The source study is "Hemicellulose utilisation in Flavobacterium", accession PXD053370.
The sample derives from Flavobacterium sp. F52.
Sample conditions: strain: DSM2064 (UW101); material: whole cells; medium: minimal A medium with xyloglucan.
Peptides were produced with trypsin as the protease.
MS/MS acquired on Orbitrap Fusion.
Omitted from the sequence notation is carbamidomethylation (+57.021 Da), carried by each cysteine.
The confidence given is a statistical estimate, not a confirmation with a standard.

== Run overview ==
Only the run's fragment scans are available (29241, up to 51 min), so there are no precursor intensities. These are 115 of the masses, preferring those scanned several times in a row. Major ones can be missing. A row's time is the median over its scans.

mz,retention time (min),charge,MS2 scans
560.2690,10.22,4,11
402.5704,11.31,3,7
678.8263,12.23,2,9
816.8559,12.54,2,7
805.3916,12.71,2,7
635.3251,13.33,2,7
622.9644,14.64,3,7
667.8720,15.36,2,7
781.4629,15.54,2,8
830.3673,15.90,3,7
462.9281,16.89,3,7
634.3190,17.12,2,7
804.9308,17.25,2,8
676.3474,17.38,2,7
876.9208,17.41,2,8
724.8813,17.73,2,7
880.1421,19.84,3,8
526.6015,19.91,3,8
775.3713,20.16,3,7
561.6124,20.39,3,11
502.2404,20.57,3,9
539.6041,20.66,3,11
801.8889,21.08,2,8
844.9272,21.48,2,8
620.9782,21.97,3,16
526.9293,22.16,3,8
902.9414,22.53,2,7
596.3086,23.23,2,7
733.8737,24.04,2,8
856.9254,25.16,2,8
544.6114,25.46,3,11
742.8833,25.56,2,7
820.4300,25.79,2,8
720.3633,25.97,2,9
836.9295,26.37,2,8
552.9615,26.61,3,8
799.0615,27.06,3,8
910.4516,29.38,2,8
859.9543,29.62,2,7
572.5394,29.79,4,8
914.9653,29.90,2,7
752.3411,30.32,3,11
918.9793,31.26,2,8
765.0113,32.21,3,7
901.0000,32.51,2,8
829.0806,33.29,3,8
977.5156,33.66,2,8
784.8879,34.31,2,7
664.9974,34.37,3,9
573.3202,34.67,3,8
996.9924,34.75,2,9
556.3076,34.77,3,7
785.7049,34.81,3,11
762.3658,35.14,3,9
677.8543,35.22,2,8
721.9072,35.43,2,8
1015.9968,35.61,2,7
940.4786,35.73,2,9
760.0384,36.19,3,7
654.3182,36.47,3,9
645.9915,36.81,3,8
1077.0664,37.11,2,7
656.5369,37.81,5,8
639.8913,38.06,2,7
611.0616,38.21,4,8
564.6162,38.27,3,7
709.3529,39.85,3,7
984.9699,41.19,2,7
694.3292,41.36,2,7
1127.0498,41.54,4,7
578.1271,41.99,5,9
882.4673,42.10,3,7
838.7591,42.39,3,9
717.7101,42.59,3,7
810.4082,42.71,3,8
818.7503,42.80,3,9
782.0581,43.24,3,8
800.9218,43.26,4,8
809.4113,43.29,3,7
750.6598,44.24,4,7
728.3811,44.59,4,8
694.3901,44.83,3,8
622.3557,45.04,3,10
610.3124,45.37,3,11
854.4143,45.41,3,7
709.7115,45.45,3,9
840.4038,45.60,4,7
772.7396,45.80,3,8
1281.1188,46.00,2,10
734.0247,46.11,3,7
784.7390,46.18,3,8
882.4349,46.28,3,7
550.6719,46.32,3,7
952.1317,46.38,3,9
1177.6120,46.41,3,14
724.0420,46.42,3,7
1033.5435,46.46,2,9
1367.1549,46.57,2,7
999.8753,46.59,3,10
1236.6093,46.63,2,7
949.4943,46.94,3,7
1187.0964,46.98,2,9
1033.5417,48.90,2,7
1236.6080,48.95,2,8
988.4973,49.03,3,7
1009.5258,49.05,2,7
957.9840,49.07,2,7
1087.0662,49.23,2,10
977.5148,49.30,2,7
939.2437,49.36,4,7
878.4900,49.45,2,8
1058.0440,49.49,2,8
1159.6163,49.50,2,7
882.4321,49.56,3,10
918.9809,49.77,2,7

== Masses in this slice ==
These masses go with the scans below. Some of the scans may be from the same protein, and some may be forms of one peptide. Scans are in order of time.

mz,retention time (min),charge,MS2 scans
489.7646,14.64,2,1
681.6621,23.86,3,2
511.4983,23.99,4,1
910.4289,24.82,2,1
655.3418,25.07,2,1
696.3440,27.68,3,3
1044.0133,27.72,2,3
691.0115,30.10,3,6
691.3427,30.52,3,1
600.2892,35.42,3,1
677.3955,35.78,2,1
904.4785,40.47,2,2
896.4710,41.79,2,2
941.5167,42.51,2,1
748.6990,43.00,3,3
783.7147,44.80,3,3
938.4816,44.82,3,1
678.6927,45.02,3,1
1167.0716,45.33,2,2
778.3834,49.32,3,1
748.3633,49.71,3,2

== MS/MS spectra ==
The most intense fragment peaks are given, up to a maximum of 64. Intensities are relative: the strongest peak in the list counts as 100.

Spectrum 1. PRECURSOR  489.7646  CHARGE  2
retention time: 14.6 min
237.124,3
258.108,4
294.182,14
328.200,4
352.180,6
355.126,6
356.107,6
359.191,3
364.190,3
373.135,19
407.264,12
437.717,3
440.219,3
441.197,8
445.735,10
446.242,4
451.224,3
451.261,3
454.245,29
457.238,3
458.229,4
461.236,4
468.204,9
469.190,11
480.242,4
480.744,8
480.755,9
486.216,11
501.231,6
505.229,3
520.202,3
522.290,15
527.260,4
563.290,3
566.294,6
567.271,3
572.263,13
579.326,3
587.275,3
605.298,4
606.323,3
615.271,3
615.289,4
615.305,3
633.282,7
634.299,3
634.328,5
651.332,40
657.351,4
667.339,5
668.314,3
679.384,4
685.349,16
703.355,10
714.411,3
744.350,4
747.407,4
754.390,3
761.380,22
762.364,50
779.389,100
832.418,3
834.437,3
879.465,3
Peaks accounted for:
294.182 y2 +FK
407.264 y3 +I
522.290 y4 +D
651.332 y5 +E
779.389 y6 +Q
454.245 y7^2 +K
328.200 b3 +AKQ
457.238 b4 +E
572.263 b5 +D
685.349 b6 +I
832.418 b7 +F
634.299 y5-NH3
761.380 y6-H2O
762.364 y6-NH3
445.735 y7-NH3^2
667.339 b6-H2O
668.314 b6-NH3
657.351 a6
480.755 precursor-H2O^2
258.108 internal-QE
355.126 internal-QED-H2O
373.135 internal-QED
486.216 internal-QEDI
501.231 internal-KQED
505.229 internal-EDIF
Possible sequences:
* AKQEDIFK (99%)

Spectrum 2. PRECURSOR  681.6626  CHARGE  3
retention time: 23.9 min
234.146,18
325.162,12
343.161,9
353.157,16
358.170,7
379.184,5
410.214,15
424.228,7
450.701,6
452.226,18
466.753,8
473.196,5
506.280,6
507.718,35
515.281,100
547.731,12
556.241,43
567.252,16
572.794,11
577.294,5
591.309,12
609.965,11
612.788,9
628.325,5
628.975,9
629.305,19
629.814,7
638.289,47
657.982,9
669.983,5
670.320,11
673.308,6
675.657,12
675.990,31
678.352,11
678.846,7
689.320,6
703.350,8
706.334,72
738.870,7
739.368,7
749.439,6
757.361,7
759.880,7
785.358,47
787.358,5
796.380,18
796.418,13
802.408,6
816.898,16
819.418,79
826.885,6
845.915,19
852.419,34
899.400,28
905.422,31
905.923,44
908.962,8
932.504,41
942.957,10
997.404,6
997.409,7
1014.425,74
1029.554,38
Peaks accounted for:
234.146 y2 +SK
591.309 y5 +NKD
706.334 y6 +D
819.418 y7 +I
410.214 y7^2
932.504 y8 +L
466.753 y8^2
1029.554 y9 +P
515.281 y9^2
572.794 y10^2 +D
629.814 y11^2 +N
703.350 y12^2 +F
738.870 y13^2 +A
796.380 y14^2 +D
845.915 y15^2 +V
609.965 y16^3 +H
942.957 y17^2 +G
628.975 y17^3
657.982 y18^3 +S
353.157 b4
452.226 b5 +V
567.252 b6 +D
638.289 b7 +A
785.358 b8 +F
899.400 b9 +N
1014.425 b10 +D
507.718 b10^2
556.241 b11^2 +P
612.788 b12^2 +L
905.422 b17^2
506.280 y9-H2O^2
905.923 y16-NH3^2
997.404 b10-NH3
547.731 b11-NH3^2
325.162 a4
424.228 a5
757.361 a8
675.657 precursor-H2O^3
675.990 precursor-NH3^3
343.161 internal-IDN
358.170 internal-DNK
473.196 internal-DNKD
629.305 y17^3 M+1
739.368 y13^2 M+1
Possible sequences:
* ASGHVDAFNDPLIDNKDSK (99%)

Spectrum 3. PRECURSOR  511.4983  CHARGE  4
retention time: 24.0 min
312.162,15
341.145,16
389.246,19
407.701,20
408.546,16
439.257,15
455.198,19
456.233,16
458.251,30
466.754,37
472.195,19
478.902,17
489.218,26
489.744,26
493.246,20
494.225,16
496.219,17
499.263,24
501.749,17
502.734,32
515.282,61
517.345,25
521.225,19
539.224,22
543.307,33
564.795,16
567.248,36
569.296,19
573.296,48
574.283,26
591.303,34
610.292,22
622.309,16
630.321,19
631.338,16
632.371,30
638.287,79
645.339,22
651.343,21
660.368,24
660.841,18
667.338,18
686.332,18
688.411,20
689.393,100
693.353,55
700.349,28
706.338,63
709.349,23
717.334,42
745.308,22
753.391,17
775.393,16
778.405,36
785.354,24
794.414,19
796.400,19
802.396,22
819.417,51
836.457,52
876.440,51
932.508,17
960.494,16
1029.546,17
The same neutral mass as scan 2, in a different charge state and at about the same time. The peaks in common include scan 2's b8, y5, y6, y7, y8, y8^2, y9 and y9^2.
Peaks accounted for:
591.303 y5
706.338 y6 +D
819.417 y7 +I
932.508 y8 +L
466.754 y8^2
1029.546 y9 +P
515.282 y9^2
567.248 b6
638.287 b7 +A
785.354 b8 +F
573.296 y5-H2O
574.283 y5-NH3
802.396 y7-NH3
610.292 a7
Possible sequences:
* ASGHVDAFNDPLIDNKDSK (90%)

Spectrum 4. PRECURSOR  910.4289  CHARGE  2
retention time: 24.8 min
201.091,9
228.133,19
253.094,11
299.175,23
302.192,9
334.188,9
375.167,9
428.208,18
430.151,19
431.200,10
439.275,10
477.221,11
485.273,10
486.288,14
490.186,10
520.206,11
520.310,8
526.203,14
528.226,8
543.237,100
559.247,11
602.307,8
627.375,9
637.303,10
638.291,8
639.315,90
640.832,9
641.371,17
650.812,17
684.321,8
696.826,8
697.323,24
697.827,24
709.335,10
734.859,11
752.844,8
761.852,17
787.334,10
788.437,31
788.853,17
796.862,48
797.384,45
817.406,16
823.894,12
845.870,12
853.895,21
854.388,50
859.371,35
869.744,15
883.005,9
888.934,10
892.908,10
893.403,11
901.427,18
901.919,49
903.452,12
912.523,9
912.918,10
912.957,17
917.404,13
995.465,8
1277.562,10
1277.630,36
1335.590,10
Peaks accounted for:
485.273 y5
641.371 y6 +R
788.437 y7 +F
903.452 y8 +D
1277.630 y11 +PYN
639.315 y11^2
696.826 y12^2 +D
796.862 y14^2 +AE
853.895 y15^2 +N
228.133 b2 +IN
299.175 b3 +A
428.208 b4 +E
543.237 b5 +D
917.404 b8 +PYN
1335.590 b11 +DFR
752.844 y13-NH3^2
901.427 precursor-H2O^2
901.919 precursor-NH3^2
375.167 internal-PYN
430.151 internal-NAED
Possible sequences:
* INAEDPYNDFRPSPGK (99%)

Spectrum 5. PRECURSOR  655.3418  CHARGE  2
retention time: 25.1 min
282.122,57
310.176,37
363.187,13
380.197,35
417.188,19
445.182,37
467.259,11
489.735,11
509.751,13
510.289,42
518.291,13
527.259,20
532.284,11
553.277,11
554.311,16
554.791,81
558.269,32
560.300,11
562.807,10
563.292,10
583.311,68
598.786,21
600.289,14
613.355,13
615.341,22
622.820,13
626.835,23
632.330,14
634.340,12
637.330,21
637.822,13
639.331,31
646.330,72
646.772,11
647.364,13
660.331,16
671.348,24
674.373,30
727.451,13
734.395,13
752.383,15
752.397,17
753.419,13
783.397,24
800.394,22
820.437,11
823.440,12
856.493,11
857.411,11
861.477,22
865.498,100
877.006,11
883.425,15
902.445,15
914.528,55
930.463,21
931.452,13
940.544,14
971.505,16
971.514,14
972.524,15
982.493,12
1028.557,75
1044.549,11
Peaks accounted for:
310.176 y2 +YK
510.289 y4 +TV
639.331 y5 +E
865.498 y7 +LI
1028.557 y8 +Y
583.311 y9^2 +H
626.835 y10^2 +S
282.122 b3 +GSH
445.182 b4 +Y
558.269 b5 +L
671.348 b6 +I
800.394 b7 +E
734.395 y6-H2O
883.425 b8-H2O
982.493 b9-H2O
417.188 a4
646.330 precursor-H2O^2
Possible sequences:
* GSHYLIETVYK (99%)

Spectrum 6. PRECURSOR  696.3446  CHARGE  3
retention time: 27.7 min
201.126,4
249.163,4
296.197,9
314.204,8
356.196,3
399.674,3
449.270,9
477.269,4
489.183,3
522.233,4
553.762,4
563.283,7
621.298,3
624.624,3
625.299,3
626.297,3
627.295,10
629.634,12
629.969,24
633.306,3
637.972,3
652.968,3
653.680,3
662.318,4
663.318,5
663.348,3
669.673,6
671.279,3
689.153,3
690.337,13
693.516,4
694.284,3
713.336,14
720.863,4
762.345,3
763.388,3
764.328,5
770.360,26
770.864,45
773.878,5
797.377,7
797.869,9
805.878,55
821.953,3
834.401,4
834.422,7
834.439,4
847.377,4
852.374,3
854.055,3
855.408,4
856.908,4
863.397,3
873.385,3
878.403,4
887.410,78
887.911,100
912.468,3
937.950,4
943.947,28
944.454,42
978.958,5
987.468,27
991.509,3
Peaks accounted for:
522.233 y4
764.328 y6 +NQ
863.397 y7 +V
991.509 y8 +K
553.762 y9^2 +D
627.295 y10^2 +F
713.336 y12^2 +TA
770.360 y13^2 +N
805.878 y14^2 +A
887.410 y15^2 +Y
943.947 y16^2 +I
629.634 y16^3
987.468 y17^2 +S
201.126 b2 +LS
314.204 b3 +I
477.269 b4 +Y
763.388 b7 +ANT
834.439 b8 +A
773.878 y14-CH4SO^2
797.377 y14-NH3^2
855.408 y15-CH4SO^2
878.403 y15-H2O^2
978.958 y17-NH3^2
296.197 b3-H2O
449.270 a4
690.337 precursor-H2O^3
629.969 y16^3 M+1
770.864 y13^2 M+1
887.911 y15^2 M+1
944.454 y16^2 M+1
Possible sequences:
* LSIYANTAFDKVNQNM(+15.99)NK (99%)

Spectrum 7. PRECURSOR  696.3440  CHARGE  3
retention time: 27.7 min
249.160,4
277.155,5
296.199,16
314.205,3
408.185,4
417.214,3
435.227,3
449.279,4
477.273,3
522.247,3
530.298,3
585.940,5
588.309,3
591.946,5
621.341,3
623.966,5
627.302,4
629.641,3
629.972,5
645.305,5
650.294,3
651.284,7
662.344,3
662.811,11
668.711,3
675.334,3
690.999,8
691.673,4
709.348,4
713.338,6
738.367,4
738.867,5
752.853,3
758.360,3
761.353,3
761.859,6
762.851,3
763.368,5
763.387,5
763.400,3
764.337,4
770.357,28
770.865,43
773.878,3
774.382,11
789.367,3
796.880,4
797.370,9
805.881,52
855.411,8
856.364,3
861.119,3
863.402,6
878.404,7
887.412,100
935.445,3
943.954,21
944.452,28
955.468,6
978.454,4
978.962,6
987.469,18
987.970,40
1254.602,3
Same precursor as scan 6 and at about the same time. Recurring here: that scan's y10^2, y12^2, y13^2, y14^2, y15^2, y16^2, y16^3 and y17^2.
Peaks accounted for:
408.185 y3 +M(+15.99)NK
650.294 y5 +QN
764.337 y6 +N
863.402 y7 +V
627.302 y10^2 +FDK
662.811 y11^2 +A
713.338 y12^2 +T
770.357 y13^2 +N
805.881 y14^2 +A
887.412 y15^2 +Y
591.946 y15^3
943.954 y16^2 +I
629.641 y16^3
987.469 y17^2 +S
314.205 b3 +LSI
477.273 b4 +Y
662.344 b6 +AN
763.400 b7 +T
738.367 y13-CH4SO^2
761.353 y13-H2O^2
761.859 y13-NH3^2
773.878 y14-CH4SO^2
796.880 y14-H2O^2
797.370 y14-NH3^2
855.411 y15-CH4SO^2
878.404 y15-H2O^2
935.445 y16-NH3^2
955.468 y17-CH4SO^2
978.454 y17-H2O^2
978.962 y17-NH3^2
296.199 b3-H2O
530.298 b5-H2O
774.382 b14-H2O^2
249.160 internal-IY-CO
277.155 internal-IY
629.972 y16^3 M+1
738.867 y13-CH4SO^2 M+1
770.865 y13^2 M+1
944.452 y16^2 M+1
987.970 y17^2 M+1
Possible sequences:
* LSIYANTAFDKVNQNM(+15.99)NK (99%)

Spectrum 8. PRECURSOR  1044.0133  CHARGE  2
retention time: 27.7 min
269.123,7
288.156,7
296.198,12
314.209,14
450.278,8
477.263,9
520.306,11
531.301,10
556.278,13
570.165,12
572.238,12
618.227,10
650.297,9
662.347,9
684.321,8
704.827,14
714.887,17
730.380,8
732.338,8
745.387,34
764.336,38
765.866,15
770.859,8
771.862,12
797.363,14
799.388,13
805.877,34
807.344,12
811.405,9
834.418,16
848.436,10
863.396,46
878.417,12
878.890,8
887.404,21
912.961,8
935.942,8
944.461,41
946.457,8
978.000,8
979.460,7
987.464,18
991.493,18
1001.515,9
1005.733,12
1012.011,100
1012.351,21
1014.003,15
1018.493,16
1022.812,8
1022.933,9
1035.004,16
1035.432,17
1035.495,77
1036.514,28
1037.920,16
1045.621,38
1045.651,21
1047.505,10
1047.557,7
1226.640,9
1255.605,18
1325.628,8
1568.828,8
The same neutral mass as scan 6, at another charge and at about the same time. Shared peaks include scan 6's b3, b4, y6, y7, y8, y14^2, y15^2 and y17^2.
Peaks accounted for:
650.297 y5
764.336 y6 +N
863.396 y7 +V
991.493 y8 +K
805.877 y14^2
887.404 y15^2 +Y
987.464 y17^2 +SI
314.209 b3 +LSI
477.263 b4 +Y
662.347 b6 +AN
834.418 b8 +TA
704.827 y12-NH3^2
797.363 y14-NH3^2
878.417 y15-H2O^2
878.890 y15-NH3^2
296.198 b3-H2O
745.387 b7-H2O
1012.011 precursor-CH4SO^2
1035.004 precursor-H2O^2
1035.495 precursor-NH3^2
Possible sequences:
* LSIYANTAFDKVNQNM(+15.99)NK (90%)

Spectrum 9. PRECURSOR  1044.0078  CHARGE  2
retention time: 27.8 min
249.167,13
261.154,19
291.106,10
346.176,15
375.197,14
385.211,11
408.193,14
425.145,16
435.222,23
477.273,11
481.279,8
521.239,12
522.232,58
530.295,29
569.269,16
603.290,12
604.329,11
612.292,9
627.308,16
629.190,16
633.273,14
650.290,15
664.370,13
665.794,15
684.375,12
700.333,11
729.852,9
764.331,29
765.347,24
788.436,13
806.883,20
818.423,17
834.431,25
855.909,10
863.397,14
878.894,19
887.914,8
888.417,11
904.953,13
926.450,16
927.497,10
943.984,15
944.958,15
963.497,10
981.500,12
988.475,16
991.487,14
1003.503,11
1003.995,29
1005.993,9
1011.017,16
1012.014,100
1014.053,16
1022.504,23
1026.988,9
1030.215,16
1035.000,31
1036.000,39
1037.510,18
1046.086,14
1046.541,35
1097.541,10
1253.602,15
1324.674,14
The same neutral mass as scan 7, in a different charge state and at about the same time. Shared peaks include scan 7's b4, y3, y5, y6, y7 and y10^2.
Peaks accounted for:
261.154 y2 +NK
408.193 y3 +M(+15.99)
522.232 y4 +N
650.290 y5 +Q
764.331 y6 +N
863.397 y7 +V
991.487 y8 +K
1253.602 y10 +FD
627.308 y10^2
477.273 b4
834.431 b8
981.500 b9 +F
633.273 y5-NH3
700.333 y6-CH4SO
927.497 y8-CH4SO
878.894 y15-NH3^2
530.295 b5-H2O
963.497 b9-H2O
904.953 b16-H2O^2
1012.014 precursor-CH4SO^2
1035.000 precursor-H2O^2
435.222 internal-SIYA
Possible sequences:
* LSIYANTAFDKVNQNM(+15.99)NK (99%)

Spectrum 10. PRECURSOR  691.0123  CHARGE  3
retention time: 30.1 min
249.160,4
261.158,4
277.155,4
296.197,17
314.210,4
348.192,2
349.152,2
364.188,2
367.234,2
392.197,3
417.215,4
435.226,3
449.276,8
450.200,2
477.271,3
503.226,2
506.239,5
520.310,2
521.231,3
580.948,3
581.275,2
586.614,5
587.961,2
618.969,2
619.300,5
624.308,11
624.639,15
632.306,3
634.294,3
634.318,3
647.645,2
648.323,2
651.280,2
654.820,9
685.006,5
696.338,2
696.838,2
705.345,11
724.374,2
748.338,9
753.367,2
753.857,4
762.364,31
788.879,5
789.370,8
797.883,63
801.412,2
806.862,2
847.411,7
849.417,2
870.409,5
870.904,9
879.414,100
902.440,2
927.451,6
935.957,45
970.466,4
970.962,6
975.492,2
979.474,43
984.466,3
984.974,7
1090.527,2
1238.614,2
Against scan 9, the neutral mass is about 15.99 Da lighter. Shared peaks include that scan's b4 and y2. Shifted by that mass: that scan's y3 to 392.197, y4 to 506.239, y5 to 634.294, y6 to 748.338, y7 to 847.411.
Peaks accounted for:
261.158 y2 +NK
392.197 y3 +M
506.239 y4 +N
634.294 y5 +Q
748.338 y6 +N
847.411 y7 +V
975.492 y8 +K
1090.527 y9 +D
619.300 y10^2 +F
654.820 y11^2 +A
705.345 y12^2 +T
762.364 y13^2 +N
797.883 y14^2 +A
879.414 y15^2 +Y
586.614 y15^3
935.957 y16^2 +I
624.308 y16^3
979.474 y17^2 +S
314.210 b3 +LSI
477.271 b4 +Y
696.338 y12-H2O^2
696.838 y12-NH3^2
753.367 y13-H2O^2
753.857 y13-NH3^2
788.879 y14-H2O^2
789.370 y14-NH3^2
870.409 y15-H2O^2
870.904 y15-NH3^2
927.451 y16-NH3^2
970.466 y17-H2O^2
970.962 y17-NH3^2
296.197 b3-H2O
449.276 a4
685.006 precursor-H2O^3
249.160 internal-IY-CO
277.155 internal-IY
348.192 internal-IYA
349.152 internal-YAN
364.188 internal-SIY
450.200 internal-YANT
624.639 y16^3 M+1
Possible sequences:
* LSIYANTAFDKVNQNMNK (99%)

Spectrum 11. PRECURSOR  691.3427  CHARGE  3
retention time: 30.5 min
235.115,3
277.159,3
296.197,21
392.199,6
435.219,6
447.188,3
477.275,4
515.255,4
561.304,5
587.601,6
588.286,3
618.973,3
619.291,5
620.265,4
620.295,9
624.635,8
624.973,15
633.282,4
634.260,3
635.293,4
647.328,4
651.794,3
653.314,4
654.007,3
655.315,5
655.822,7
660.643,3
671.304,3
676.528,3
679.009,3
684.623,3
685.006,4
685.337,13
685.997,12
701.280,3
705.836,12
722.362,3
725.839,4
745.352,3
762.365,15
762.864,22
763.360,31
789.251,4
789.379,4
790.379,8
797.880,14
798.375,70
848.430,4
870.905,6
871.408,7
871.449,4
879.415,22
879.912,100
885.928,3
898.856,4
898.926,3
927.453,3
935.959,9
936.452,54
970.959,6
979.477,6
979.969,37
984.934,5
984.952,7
Relative to scan 10, this peptide measures about 0.99 Da heavier. Recurring here: that scan's b4 and y3. Moved by the same mass, divided by the ion's charge: scan 10's y5 to 635.293, y11^2 to 655.315, y12^2 to 705.836, y13^2 to 762.864, y14^2 to 798.375.
Peaks accounted for:
392.199 y3 +MNK
635.293 y5 +QN(+0.98)
655.315 y11^2
705.836 y12^2 +T
762.864 y13^2 +N
798.375 y14^2 +A
879.912 y15^2 +Y
936.452 y16^2 +I
624.635 y16^3
979.969 y17^2 +S
477.275 b4
789.379 y14-H2O^2
870.905 y15-H2O^2
871.408 y15-NH3^2
927.453 y16-H2O^2
970.959 y17-H2O^2
296.197 b3-H2O
685.337 precursor-H2O^3
624.973 y16^3 M+1
655.822 y11^2 M+1
763.360 y13^2 M+1
Possible sequences:
* LSIYANTAFDKVNQN(+0.98)MNK (70%)
* LSIYANTAFDKVN(+0.98)QNMNK (10%)
* LSIYANTAFDKVNQ(+0.98)NMNK (10%)
* LSIYANTAFDKVNQNMN(+0.98)K (10%)
These differ only in where the modification sits.

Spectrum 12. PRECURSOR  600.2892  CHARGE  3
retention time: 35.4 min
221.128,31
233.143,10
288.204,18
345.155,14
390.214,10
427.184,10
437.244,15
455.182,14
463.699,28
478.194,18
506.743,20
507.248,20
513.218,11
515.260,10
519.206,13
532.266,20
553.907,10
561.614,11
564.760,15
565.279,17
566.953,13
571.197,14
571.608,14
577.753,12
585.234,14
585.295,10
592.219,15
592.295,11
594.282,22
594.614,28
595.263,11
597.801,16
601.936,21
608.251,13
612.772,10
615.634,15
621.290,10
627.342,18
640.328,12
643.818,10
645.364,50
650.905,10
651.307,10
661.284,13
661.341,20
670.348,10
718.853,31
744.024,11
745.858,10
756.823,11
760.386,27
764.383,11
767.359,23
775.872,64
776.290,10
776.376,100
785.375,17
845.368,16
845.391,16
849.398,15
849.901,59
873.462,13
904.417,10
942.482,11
Peaks accounted for: nothing assigned
Possible sequences: no peptide assigned

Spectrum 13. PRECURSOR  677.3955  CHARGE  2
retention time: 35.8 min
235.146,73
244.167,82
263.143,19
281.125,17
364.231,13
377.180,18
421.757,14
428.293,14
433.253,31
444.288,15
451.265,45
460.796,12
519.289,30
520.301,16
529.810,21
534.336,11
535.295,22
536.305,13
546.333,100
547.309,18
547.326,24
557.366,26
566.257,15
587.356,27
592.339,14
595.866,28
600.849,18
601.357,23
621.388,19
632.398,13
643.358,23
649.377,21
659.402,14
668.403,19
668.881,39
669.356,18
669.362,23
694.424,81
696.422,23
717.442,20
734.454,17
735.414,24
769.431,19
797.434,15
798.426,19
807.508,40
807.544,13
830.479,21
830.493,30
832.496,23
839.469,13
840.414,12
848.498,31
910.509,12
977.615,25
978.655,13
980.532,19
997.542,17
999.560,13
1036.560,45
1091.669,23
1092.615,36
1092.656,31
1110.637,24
Peaks accounted for:
244.167 y2 +PK
444.288 y4 +SI
557.366 y5 +L
694.424 y6 +H
807.508 y7 +L
460.796 y8^2 +L
977.615 y9 +G
1091.669 y10 +N
546.333 y10^2
595.866 y11^2 +V
263.143 b2 +YV
377.180 b3 +N
797.434 b7
910.509 b8 +L
997.542 b9 +S
1110.637 b10 +I
587.356 y11-NH3^2
980.532 b9-NH3
1092.615 b10-H2O
547.309 b10-NH3^2
235.146 a2
769.431 a7
668.403 precursor-H2O^2
668.881 precursor-NH3^2
451.265 internal-LHLS
Possible sequences:
* YVNGLLHLSIPK (99%)

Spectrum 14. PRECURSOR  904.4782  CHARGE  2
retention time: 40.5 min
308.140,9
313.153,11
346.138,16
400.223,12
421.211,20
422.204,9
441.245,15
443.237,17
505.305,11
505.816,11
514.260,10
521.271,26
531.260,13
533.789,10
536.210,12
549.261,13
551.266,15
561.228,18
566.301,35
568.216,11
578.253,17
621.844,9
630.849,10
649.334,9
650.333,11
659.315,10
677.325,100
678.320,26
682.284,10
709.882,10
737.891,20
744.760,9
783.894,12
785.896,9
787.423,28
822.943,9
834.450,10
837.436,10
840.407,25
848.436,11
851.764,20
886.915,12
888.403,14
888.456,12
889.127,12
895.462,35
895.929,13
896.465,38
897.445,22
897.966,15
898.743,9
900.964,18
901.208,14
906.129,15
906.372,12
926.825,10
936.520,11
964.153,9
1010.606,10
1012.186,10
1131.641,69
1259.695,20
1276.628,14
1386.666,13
Peaks accounted for:
1131.641 y10
1259.695 y11 +Q
737.891 y14^2 +SGA
787.423 y15^2 +V
822.943 y16^2 +A
421.211 b4
549.261 b6 +GA
677.325 b7 +Q
621.844 y11-NH3^2
531.260 b6-H2O
659.315 b7-H2O
521.271 a6
895.462 precursor-H2O^2
Possible sequences:
* YAVSGAQPVEAFVQTIK (90%)

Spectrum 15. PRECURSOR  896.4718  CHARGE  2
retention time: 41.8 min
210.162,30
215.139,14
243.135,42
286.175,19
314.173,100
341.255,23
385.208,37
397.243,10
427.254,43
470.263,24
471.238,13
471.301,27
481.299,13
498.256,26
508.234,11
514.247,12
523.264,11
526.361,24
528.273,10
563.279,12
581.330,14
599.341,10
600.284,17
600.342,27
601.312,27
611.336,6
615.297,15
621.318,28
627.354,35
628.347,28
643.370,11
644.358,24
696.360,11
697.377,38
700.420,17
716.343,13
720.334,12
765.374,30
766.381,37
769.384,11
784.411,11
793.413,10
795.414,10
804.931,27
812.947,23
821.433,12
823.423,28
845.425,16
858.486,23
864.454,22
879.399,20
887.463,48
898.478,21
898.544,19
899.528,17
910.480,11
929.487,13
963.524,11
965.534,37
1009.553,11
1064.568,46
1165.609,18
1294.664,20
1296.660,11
Peaks accounted for:
523.264 y5
765.374 y7 +IE
864.454 y8 +V
963.524 y9 +V
1064.568 y10 +T
1165.609 y11 +T
1294.664 y12 +E
314.173 b3 +IAE
427.254 b4 +L
795.414 y15-H2O^2
910.480 b9-H2O
1009.553 b10-H2O
286.175 a3
887.463 precursor-H2O^2
385.208 internal-AELA
Possible sequences:
* IAELAETTVVIETMSGK (98%)

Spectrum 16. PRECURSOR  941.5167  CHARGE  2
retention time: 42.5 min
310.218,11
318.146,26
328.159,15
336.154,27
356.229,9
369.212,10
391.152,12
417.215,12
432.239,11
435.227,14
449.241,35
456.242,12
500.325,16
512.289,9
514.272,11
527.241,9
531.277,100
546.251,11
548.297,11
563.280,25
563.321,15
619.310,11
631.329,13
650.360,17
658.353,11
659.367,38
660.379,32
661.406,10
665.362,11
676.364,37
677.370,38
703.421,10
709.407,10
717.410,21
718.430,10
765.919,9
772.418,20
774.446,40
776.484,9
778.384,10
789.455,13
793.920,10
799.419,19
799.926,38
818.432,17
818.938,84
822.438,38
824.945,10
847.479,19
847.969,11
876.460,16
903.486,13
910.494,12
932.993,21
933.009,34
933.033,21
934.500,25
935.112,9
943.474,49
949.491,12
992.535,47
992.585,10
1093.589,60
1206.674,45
Peaks accounted for:
531.277 y5
659.367 y6 +K
822.438 y7 +Y
992.535 y9 +GL
1093.589 y10 +T
1206.674 y11 +L
660.379 y12^2 +L
717.410 y13^2 +N
847.479 y15^2 +FI
336.154 b3 +STF
449.241 b4 +I
563.280 b5 +N
676.364 b6 +L
789.455 b7 +L
318.146 b3-H2O
546.251 b5-NH3
658.353 b6-H2O
772.418 b7-NH3
933.009 precursor-NH3^2
435.227 internal-TGLY
456.242 internal-KPTE
Possible sequences:
* STFINLLTGLYKPTEGK (99%)

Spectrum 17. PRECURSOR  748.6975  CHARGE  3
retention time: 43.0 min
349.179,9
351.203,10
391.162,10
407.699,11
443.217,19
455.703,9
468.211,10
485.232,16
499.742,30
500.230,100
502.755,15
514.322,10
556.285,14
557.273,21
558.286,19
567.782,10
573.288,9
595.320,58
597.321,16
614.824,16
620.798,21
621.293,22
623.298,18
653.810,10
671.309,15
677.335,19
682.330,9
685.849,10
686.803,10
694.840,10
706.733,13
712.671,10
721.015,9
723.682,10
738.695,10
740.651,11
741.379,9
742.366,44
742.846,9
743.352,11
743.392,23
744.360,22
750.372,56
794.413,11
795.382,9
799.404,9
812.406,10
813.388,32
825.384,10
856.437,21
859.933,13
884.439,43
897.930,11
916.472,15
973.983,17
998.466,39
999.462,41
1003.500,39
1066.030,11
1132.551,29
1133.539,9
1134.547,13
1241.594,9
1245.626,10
Peaks accounted for:
351.203 y3 +GFK
595.320 y5 +PF
856.437 y7 +NF
1003.500 y8 +F
1132.551 y9 +E
1245.626 y10 +I
556.285 b5
671.309 b6 +N(+0.98)
742.366 b7 +A
813.388 b8 +A
884.439 b9 +A
999.462 b10 +D
500.230 b10^2
1241.594 b12 +IE
621.293 b12^2
694.840 b13^2 +F
825.384 b15^2 +NF
743.352 y13-NH3^2
795.382 b8-H2O
742.846 b14-H2O^2
391.162 internal-EFN
Possible sequences:
* LAHYAN(+0.98)AAADIEFNFPFGFK (85%)

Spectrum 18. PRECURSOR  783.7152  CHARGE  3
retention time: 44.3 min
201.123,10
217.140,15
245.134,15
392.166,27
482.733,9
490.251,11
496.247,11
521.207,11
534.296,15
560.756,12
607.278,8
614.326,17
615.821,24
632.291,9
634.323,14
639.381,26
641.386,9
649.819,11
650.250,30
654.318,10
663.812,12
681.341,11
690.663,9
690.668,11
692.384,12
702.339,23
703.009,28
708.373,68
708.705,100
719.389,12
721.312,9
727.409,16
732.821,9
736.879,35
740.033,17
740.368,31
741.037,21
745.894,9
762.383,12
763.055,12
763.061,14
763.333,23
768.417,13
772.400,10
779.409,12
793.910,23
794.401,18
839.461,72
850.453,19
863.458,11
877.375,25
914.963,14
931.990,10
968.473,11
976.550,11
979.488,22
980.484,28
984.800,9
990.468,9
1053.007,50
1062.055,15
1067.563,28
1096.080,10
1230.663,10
Peaks accounted for:
639.381 y5
768.417 y6 +E
839.461 y7 +A
1067.563 y9 +DL
534.296 y9^2
615.821 y10^2 +Y
736.879 y12^2 +IE
793.910 y13^2 +N
850.453 y14^2 +L
914.963 y15^2 +E
979.488 y16^2 +E
1053.007 y17^2 +M(+15.99)
702.339 y17^3
740.033 y18^3 +I
245.134 b2 +MI
392.166 b3 +M(+15.99)
521.207 b4 +E
650.250 b5 +E
763.333 b6 +L
877.375 b7 +N
990.468 b8 +I
217.140 a2
762.383 precursor-CH4SO^3
740.368 y18^3 M+1
Possible sequences:
* MIM(+15.99)EELNIEYDLAEELLHK (99%)

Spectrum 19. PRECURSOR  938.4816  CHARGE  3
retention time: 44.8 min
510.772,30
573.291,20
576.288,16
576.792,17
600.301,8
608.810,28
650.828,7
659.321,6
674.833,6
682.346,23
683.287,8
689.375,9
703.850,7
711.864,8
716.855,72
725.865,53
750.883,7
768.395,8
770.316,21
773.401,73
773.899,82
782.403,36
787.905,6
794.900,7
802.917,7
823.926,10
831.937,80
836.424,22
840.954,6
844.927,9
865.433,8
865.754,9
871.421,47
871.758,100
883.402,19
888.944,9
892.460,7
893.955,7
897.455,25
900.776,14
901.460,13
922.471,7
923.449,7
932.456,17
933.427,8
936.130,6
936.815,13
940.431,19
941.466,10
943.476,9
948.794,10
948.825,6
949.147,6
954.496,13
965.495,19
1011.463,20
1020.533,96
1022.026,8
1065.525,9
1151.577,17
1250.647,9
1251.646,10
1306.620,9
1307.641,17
Peaks accounted for:
689.375 y6
1020.533 y9 +PSF
510.772 y9^2
1151.577 y10 +M
576.288 y10^2
1250.647 y11 +V
933.427 b8
573.291 b10^2 +LV
608.810 b11^2 +A
682.346 b12^2 +F
725.865 b13^2 +S
782.403 b14^2 +I
831.937 b15^2 +V
897.455 b16^2 +M
600.301 b11-NH3^2
716.855 b13-H2O^2
773.401 b14-H2O^2
773.899 b14-NH3^2
888.944 b16-NH3^2
576.792 y10^2 M+1
1251.646 y11 M+1
Possible sequences:
* FVVDKDDNLVAFSIVMPSFTEALQK (90%)
Further peaks fit a co-eluting peptide: ISPEEQEFLDKIASTLQISEDEYK/3 at m/z 938.13, with y5 683.287, y6 770.316, y7 883.402, y8 1011.463

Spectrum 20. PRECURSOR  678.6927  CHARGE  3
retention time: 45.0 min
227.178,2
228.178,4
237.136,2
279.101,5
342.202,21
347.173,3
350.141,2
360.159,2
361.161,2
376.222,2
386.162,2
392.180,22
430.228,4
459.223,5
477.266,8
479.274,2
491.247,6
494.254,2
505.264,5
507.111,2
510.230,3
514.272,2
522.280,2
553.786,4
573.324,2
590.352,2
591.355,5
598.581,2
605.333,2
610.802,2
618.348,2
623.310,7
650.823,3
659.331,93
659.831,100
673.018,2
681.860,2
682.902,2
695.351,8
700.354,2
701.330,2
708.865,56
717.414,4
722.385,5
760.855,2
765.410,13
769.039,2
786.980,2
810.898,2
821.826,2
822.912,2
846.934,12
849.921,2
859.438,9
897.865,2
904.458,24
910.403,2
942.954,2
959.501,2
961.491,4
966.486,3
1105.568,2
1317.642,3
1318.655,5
Peaks accounted for: nothing assigned
Possible sequences: no confident match

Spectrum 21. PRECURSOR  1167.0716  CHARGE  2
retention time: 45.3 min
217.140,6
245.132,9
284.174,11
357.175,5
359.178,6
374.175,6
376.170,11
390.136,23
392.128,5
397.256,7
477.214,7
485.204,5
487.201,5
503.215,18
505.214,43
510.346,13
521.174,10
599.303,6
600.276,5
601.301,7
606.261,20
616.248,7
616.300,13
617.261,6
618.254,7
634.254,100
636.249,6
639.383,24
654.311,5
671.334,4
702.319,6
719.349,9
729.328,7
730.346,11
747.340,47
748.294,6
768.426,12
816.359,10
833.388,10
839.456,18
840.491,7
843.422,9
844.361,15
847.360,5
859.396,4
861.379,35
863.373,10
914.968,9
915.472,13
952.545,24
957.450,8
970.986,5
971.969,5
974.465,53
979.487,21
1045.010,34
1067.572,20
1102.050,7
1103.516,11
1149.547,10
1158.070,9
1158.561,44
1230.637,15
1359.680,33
Relative to scan 18, this peptide measures about 16.00 Da lighter. The peaks in common include that scan's b2, y5, y6, y7, y9, y15^2 and y16^2. Moved by the same mass: that scan's b3 to 376.170, b4 to 505.214, b5 to 634.254, b6 to 747.340, b7 to 861.379.
Peaks accounted for:
284.174 y2 +HK
397.256 y3 +L
510.346 y4 +L
639.383 y5 +E
768.426 y6 +E
839.456 y7 +A
952.545 y8 +L
1067.572 y9 +D
1230.637 y10 +Y
1359.680 y11 +E
914.968 y15^2
979.487 y16^2 +E
1045.010 y17^2 +M
245.132 b2 +MI
376.170 b3 +M
505.214 b4 +E
634.254 b5 +E
747.340 b6 +L
861.379 b7 +N
974.465 b8 +I
1103.516 b9 +E
671.334 y11-H2O^2
970.986 y16-NH3^2
487.201 b4-H2O
616.248 b5-H2O
729.328 b6-H2O
844.361 b7-NH3
957.450 b8-NH3
217.140 a2
606.261 a5
719.349 a6
833.388 a7
1158.070 precursor-H2O^2
1158.561 precursor-NH3^2
357.175 internal-ELN
374.175 internal-IME
503.215 internal-IMEE
915.472 y15^2 M+1
Possible sequences:
* MIMEELNIEYDLAEELLHK (99%)

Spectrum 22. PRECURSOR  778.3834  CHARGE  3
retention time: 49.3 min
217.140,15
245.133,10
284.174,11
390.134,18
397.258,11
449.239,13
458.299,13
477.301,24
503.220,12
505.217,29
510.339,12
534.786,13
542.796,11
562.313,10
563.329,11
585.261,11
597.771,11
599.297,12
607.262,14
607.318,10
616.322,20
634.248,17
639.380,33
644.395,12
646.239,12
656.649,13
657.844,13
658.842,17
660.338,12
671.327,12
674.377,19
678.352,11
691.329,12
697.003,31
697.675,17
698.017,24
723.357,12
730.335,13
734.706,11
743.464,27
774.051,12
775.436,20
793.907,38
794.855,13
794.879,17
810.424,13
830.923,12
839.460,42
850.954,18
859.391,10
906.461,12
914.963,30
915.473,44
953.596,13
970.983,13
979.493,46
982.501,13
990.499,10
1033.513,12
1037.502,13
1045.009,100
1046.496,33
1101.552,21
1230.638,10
The same neutral mass as scan 21, at another charge, but 4 min later. Shared peaks include that scan's y3, y4, y5, y7, y10, y15^2, y16^2 and y17^2.
Peaks accounted for:
284.174 y2 +HK
397.258 y3 +L
510.339 y4 +L
639.380 y5 +E
839.460 y7 +AE
1230.638 y10 +YDL
793.907 y13^2 +NIE
914.963 y15^2 +EL
979.493 y16^2 +E
1045.009 y17^2 +M
1101.552 y18^2 +I
734.706 y18^3
245.133 b2 +MI
505.217 b4 +ME
634.248 b5 +E
607.318 y10-NH3^2
671.327 y11-H2O^2
906.461 y15-NH3^2
970.983 y16-NH3^2
217.140 a2
390.134 internal-MEE
503.220 internal-IMEE
Possible sequences:
* MIMEELNIEYDLAEELLHK (99%)

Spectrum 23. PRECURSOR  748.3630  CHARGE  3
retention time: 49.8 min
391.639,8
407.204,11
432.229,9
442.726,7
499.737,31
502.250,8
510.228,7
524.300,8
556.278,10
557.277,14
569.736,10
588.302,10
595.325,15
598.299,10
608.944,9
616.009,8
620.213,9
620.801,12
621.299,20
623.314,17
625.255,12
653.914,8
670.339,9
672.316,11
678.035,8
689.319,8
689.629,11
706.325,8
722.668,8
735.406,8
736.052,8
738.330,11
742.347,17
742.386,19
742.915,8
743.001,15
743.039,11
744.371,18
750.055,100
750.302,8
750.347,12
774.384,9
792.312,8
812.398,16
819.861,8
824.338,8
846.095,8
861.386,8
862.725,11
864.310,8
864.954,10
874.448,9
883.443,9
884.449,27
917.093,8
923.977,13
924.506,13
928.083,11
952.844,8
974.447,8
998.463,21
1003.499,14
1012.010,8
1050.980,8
Compared with scan 17, the neutral mass is about 1.00 Da lighter. Shared peaks include that scan's b5, y5 and y8. Shifted by that mass, divided by the ion's charge: scan 17's b8 to 812.398, b9 to 883.443, b10 to 998.463, b10^2 to 499.737, b12^2 to 620.801.
Peaks accounted for:
595.325 y5
742.386 y6 +F
1003.499 y8 +FN
502.250 y8^2
623.314 y10^2 +IE
556.278 b5
670.339 b6 +N
812.398 b8 +AA
883.443 b9 +A
998.463 b10 +D
499.737 b10^2
620.801 b12^2 +IE
672.316 y11-NH3^2
742.347 b14-H2O^2
Possible sequences:
* LAHYANAAADIEFNFPFGFK (90%)

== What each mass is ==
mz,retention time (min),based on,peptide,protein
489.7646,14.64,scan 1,AKQEDIFK,glyQS
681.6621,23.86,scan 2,ASGHVDAFNDPLIDNKDSK,glyQS
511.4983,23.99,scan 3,ASGHVDAFNDPLIDNKDSK,glyQS
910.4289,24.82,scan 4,INAEDPYNDFRPSPGK,Biotin carboxylase (A0A444W0N0)
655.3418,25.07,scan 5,GSHYLIETVYK,fbpC2
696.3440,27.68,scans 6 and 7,LSIYANTAFDKVNQNM(+15.99)NK,-
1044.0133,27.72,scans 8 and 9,LSIYANTAFDKVNQNM(+15.99)NK,-
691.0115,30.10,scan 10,LSIYANTAFDKVNQNMNK,-
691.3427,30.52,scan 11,LSIYANTAFDKVNQN(+0.98)MNK (site uncertain),-
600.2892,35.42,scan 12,unassigned,-
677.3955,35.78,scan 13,YVNGLLHLSIPK,-
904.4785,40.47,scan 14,YAVSGAQPVEAFVQTIK,-
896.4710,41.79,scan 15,IAELAETTVVIETMSGK,Sec translocon accessory complex subunit YajC (A0A1G5ELY3)
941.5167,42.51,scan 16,STFINLLTGLYKPTEGK,-
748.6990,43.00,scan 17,LAHYAN(+0.98)AAADIEFNFPFGFK,glyQS
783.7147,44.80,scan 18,MIM(+15.99)EELNIEYDLAEELLHK,-
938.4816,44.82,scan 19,FVVDKDDNLVAFSIVMPSFTEALQK,-
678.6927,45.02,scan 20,unassigned,-
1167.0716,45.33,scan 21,MIMEELNIEYDLAEELLHK,-
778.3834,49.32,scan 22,MIMEELNIEYDLAEELLHK,-
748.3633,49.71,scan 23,LAHYANAAADIEFNFPFGFK,glyQS

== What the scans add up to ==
- Scans 1, 2, 3, 17 and 23: 3 peptides of Glycine--tRNA ligase (glyQS, A0A444W125, Flavobacterium anhuiense). These scans cover residues 2-9, 79-97 and 312-331 of its 513 residues.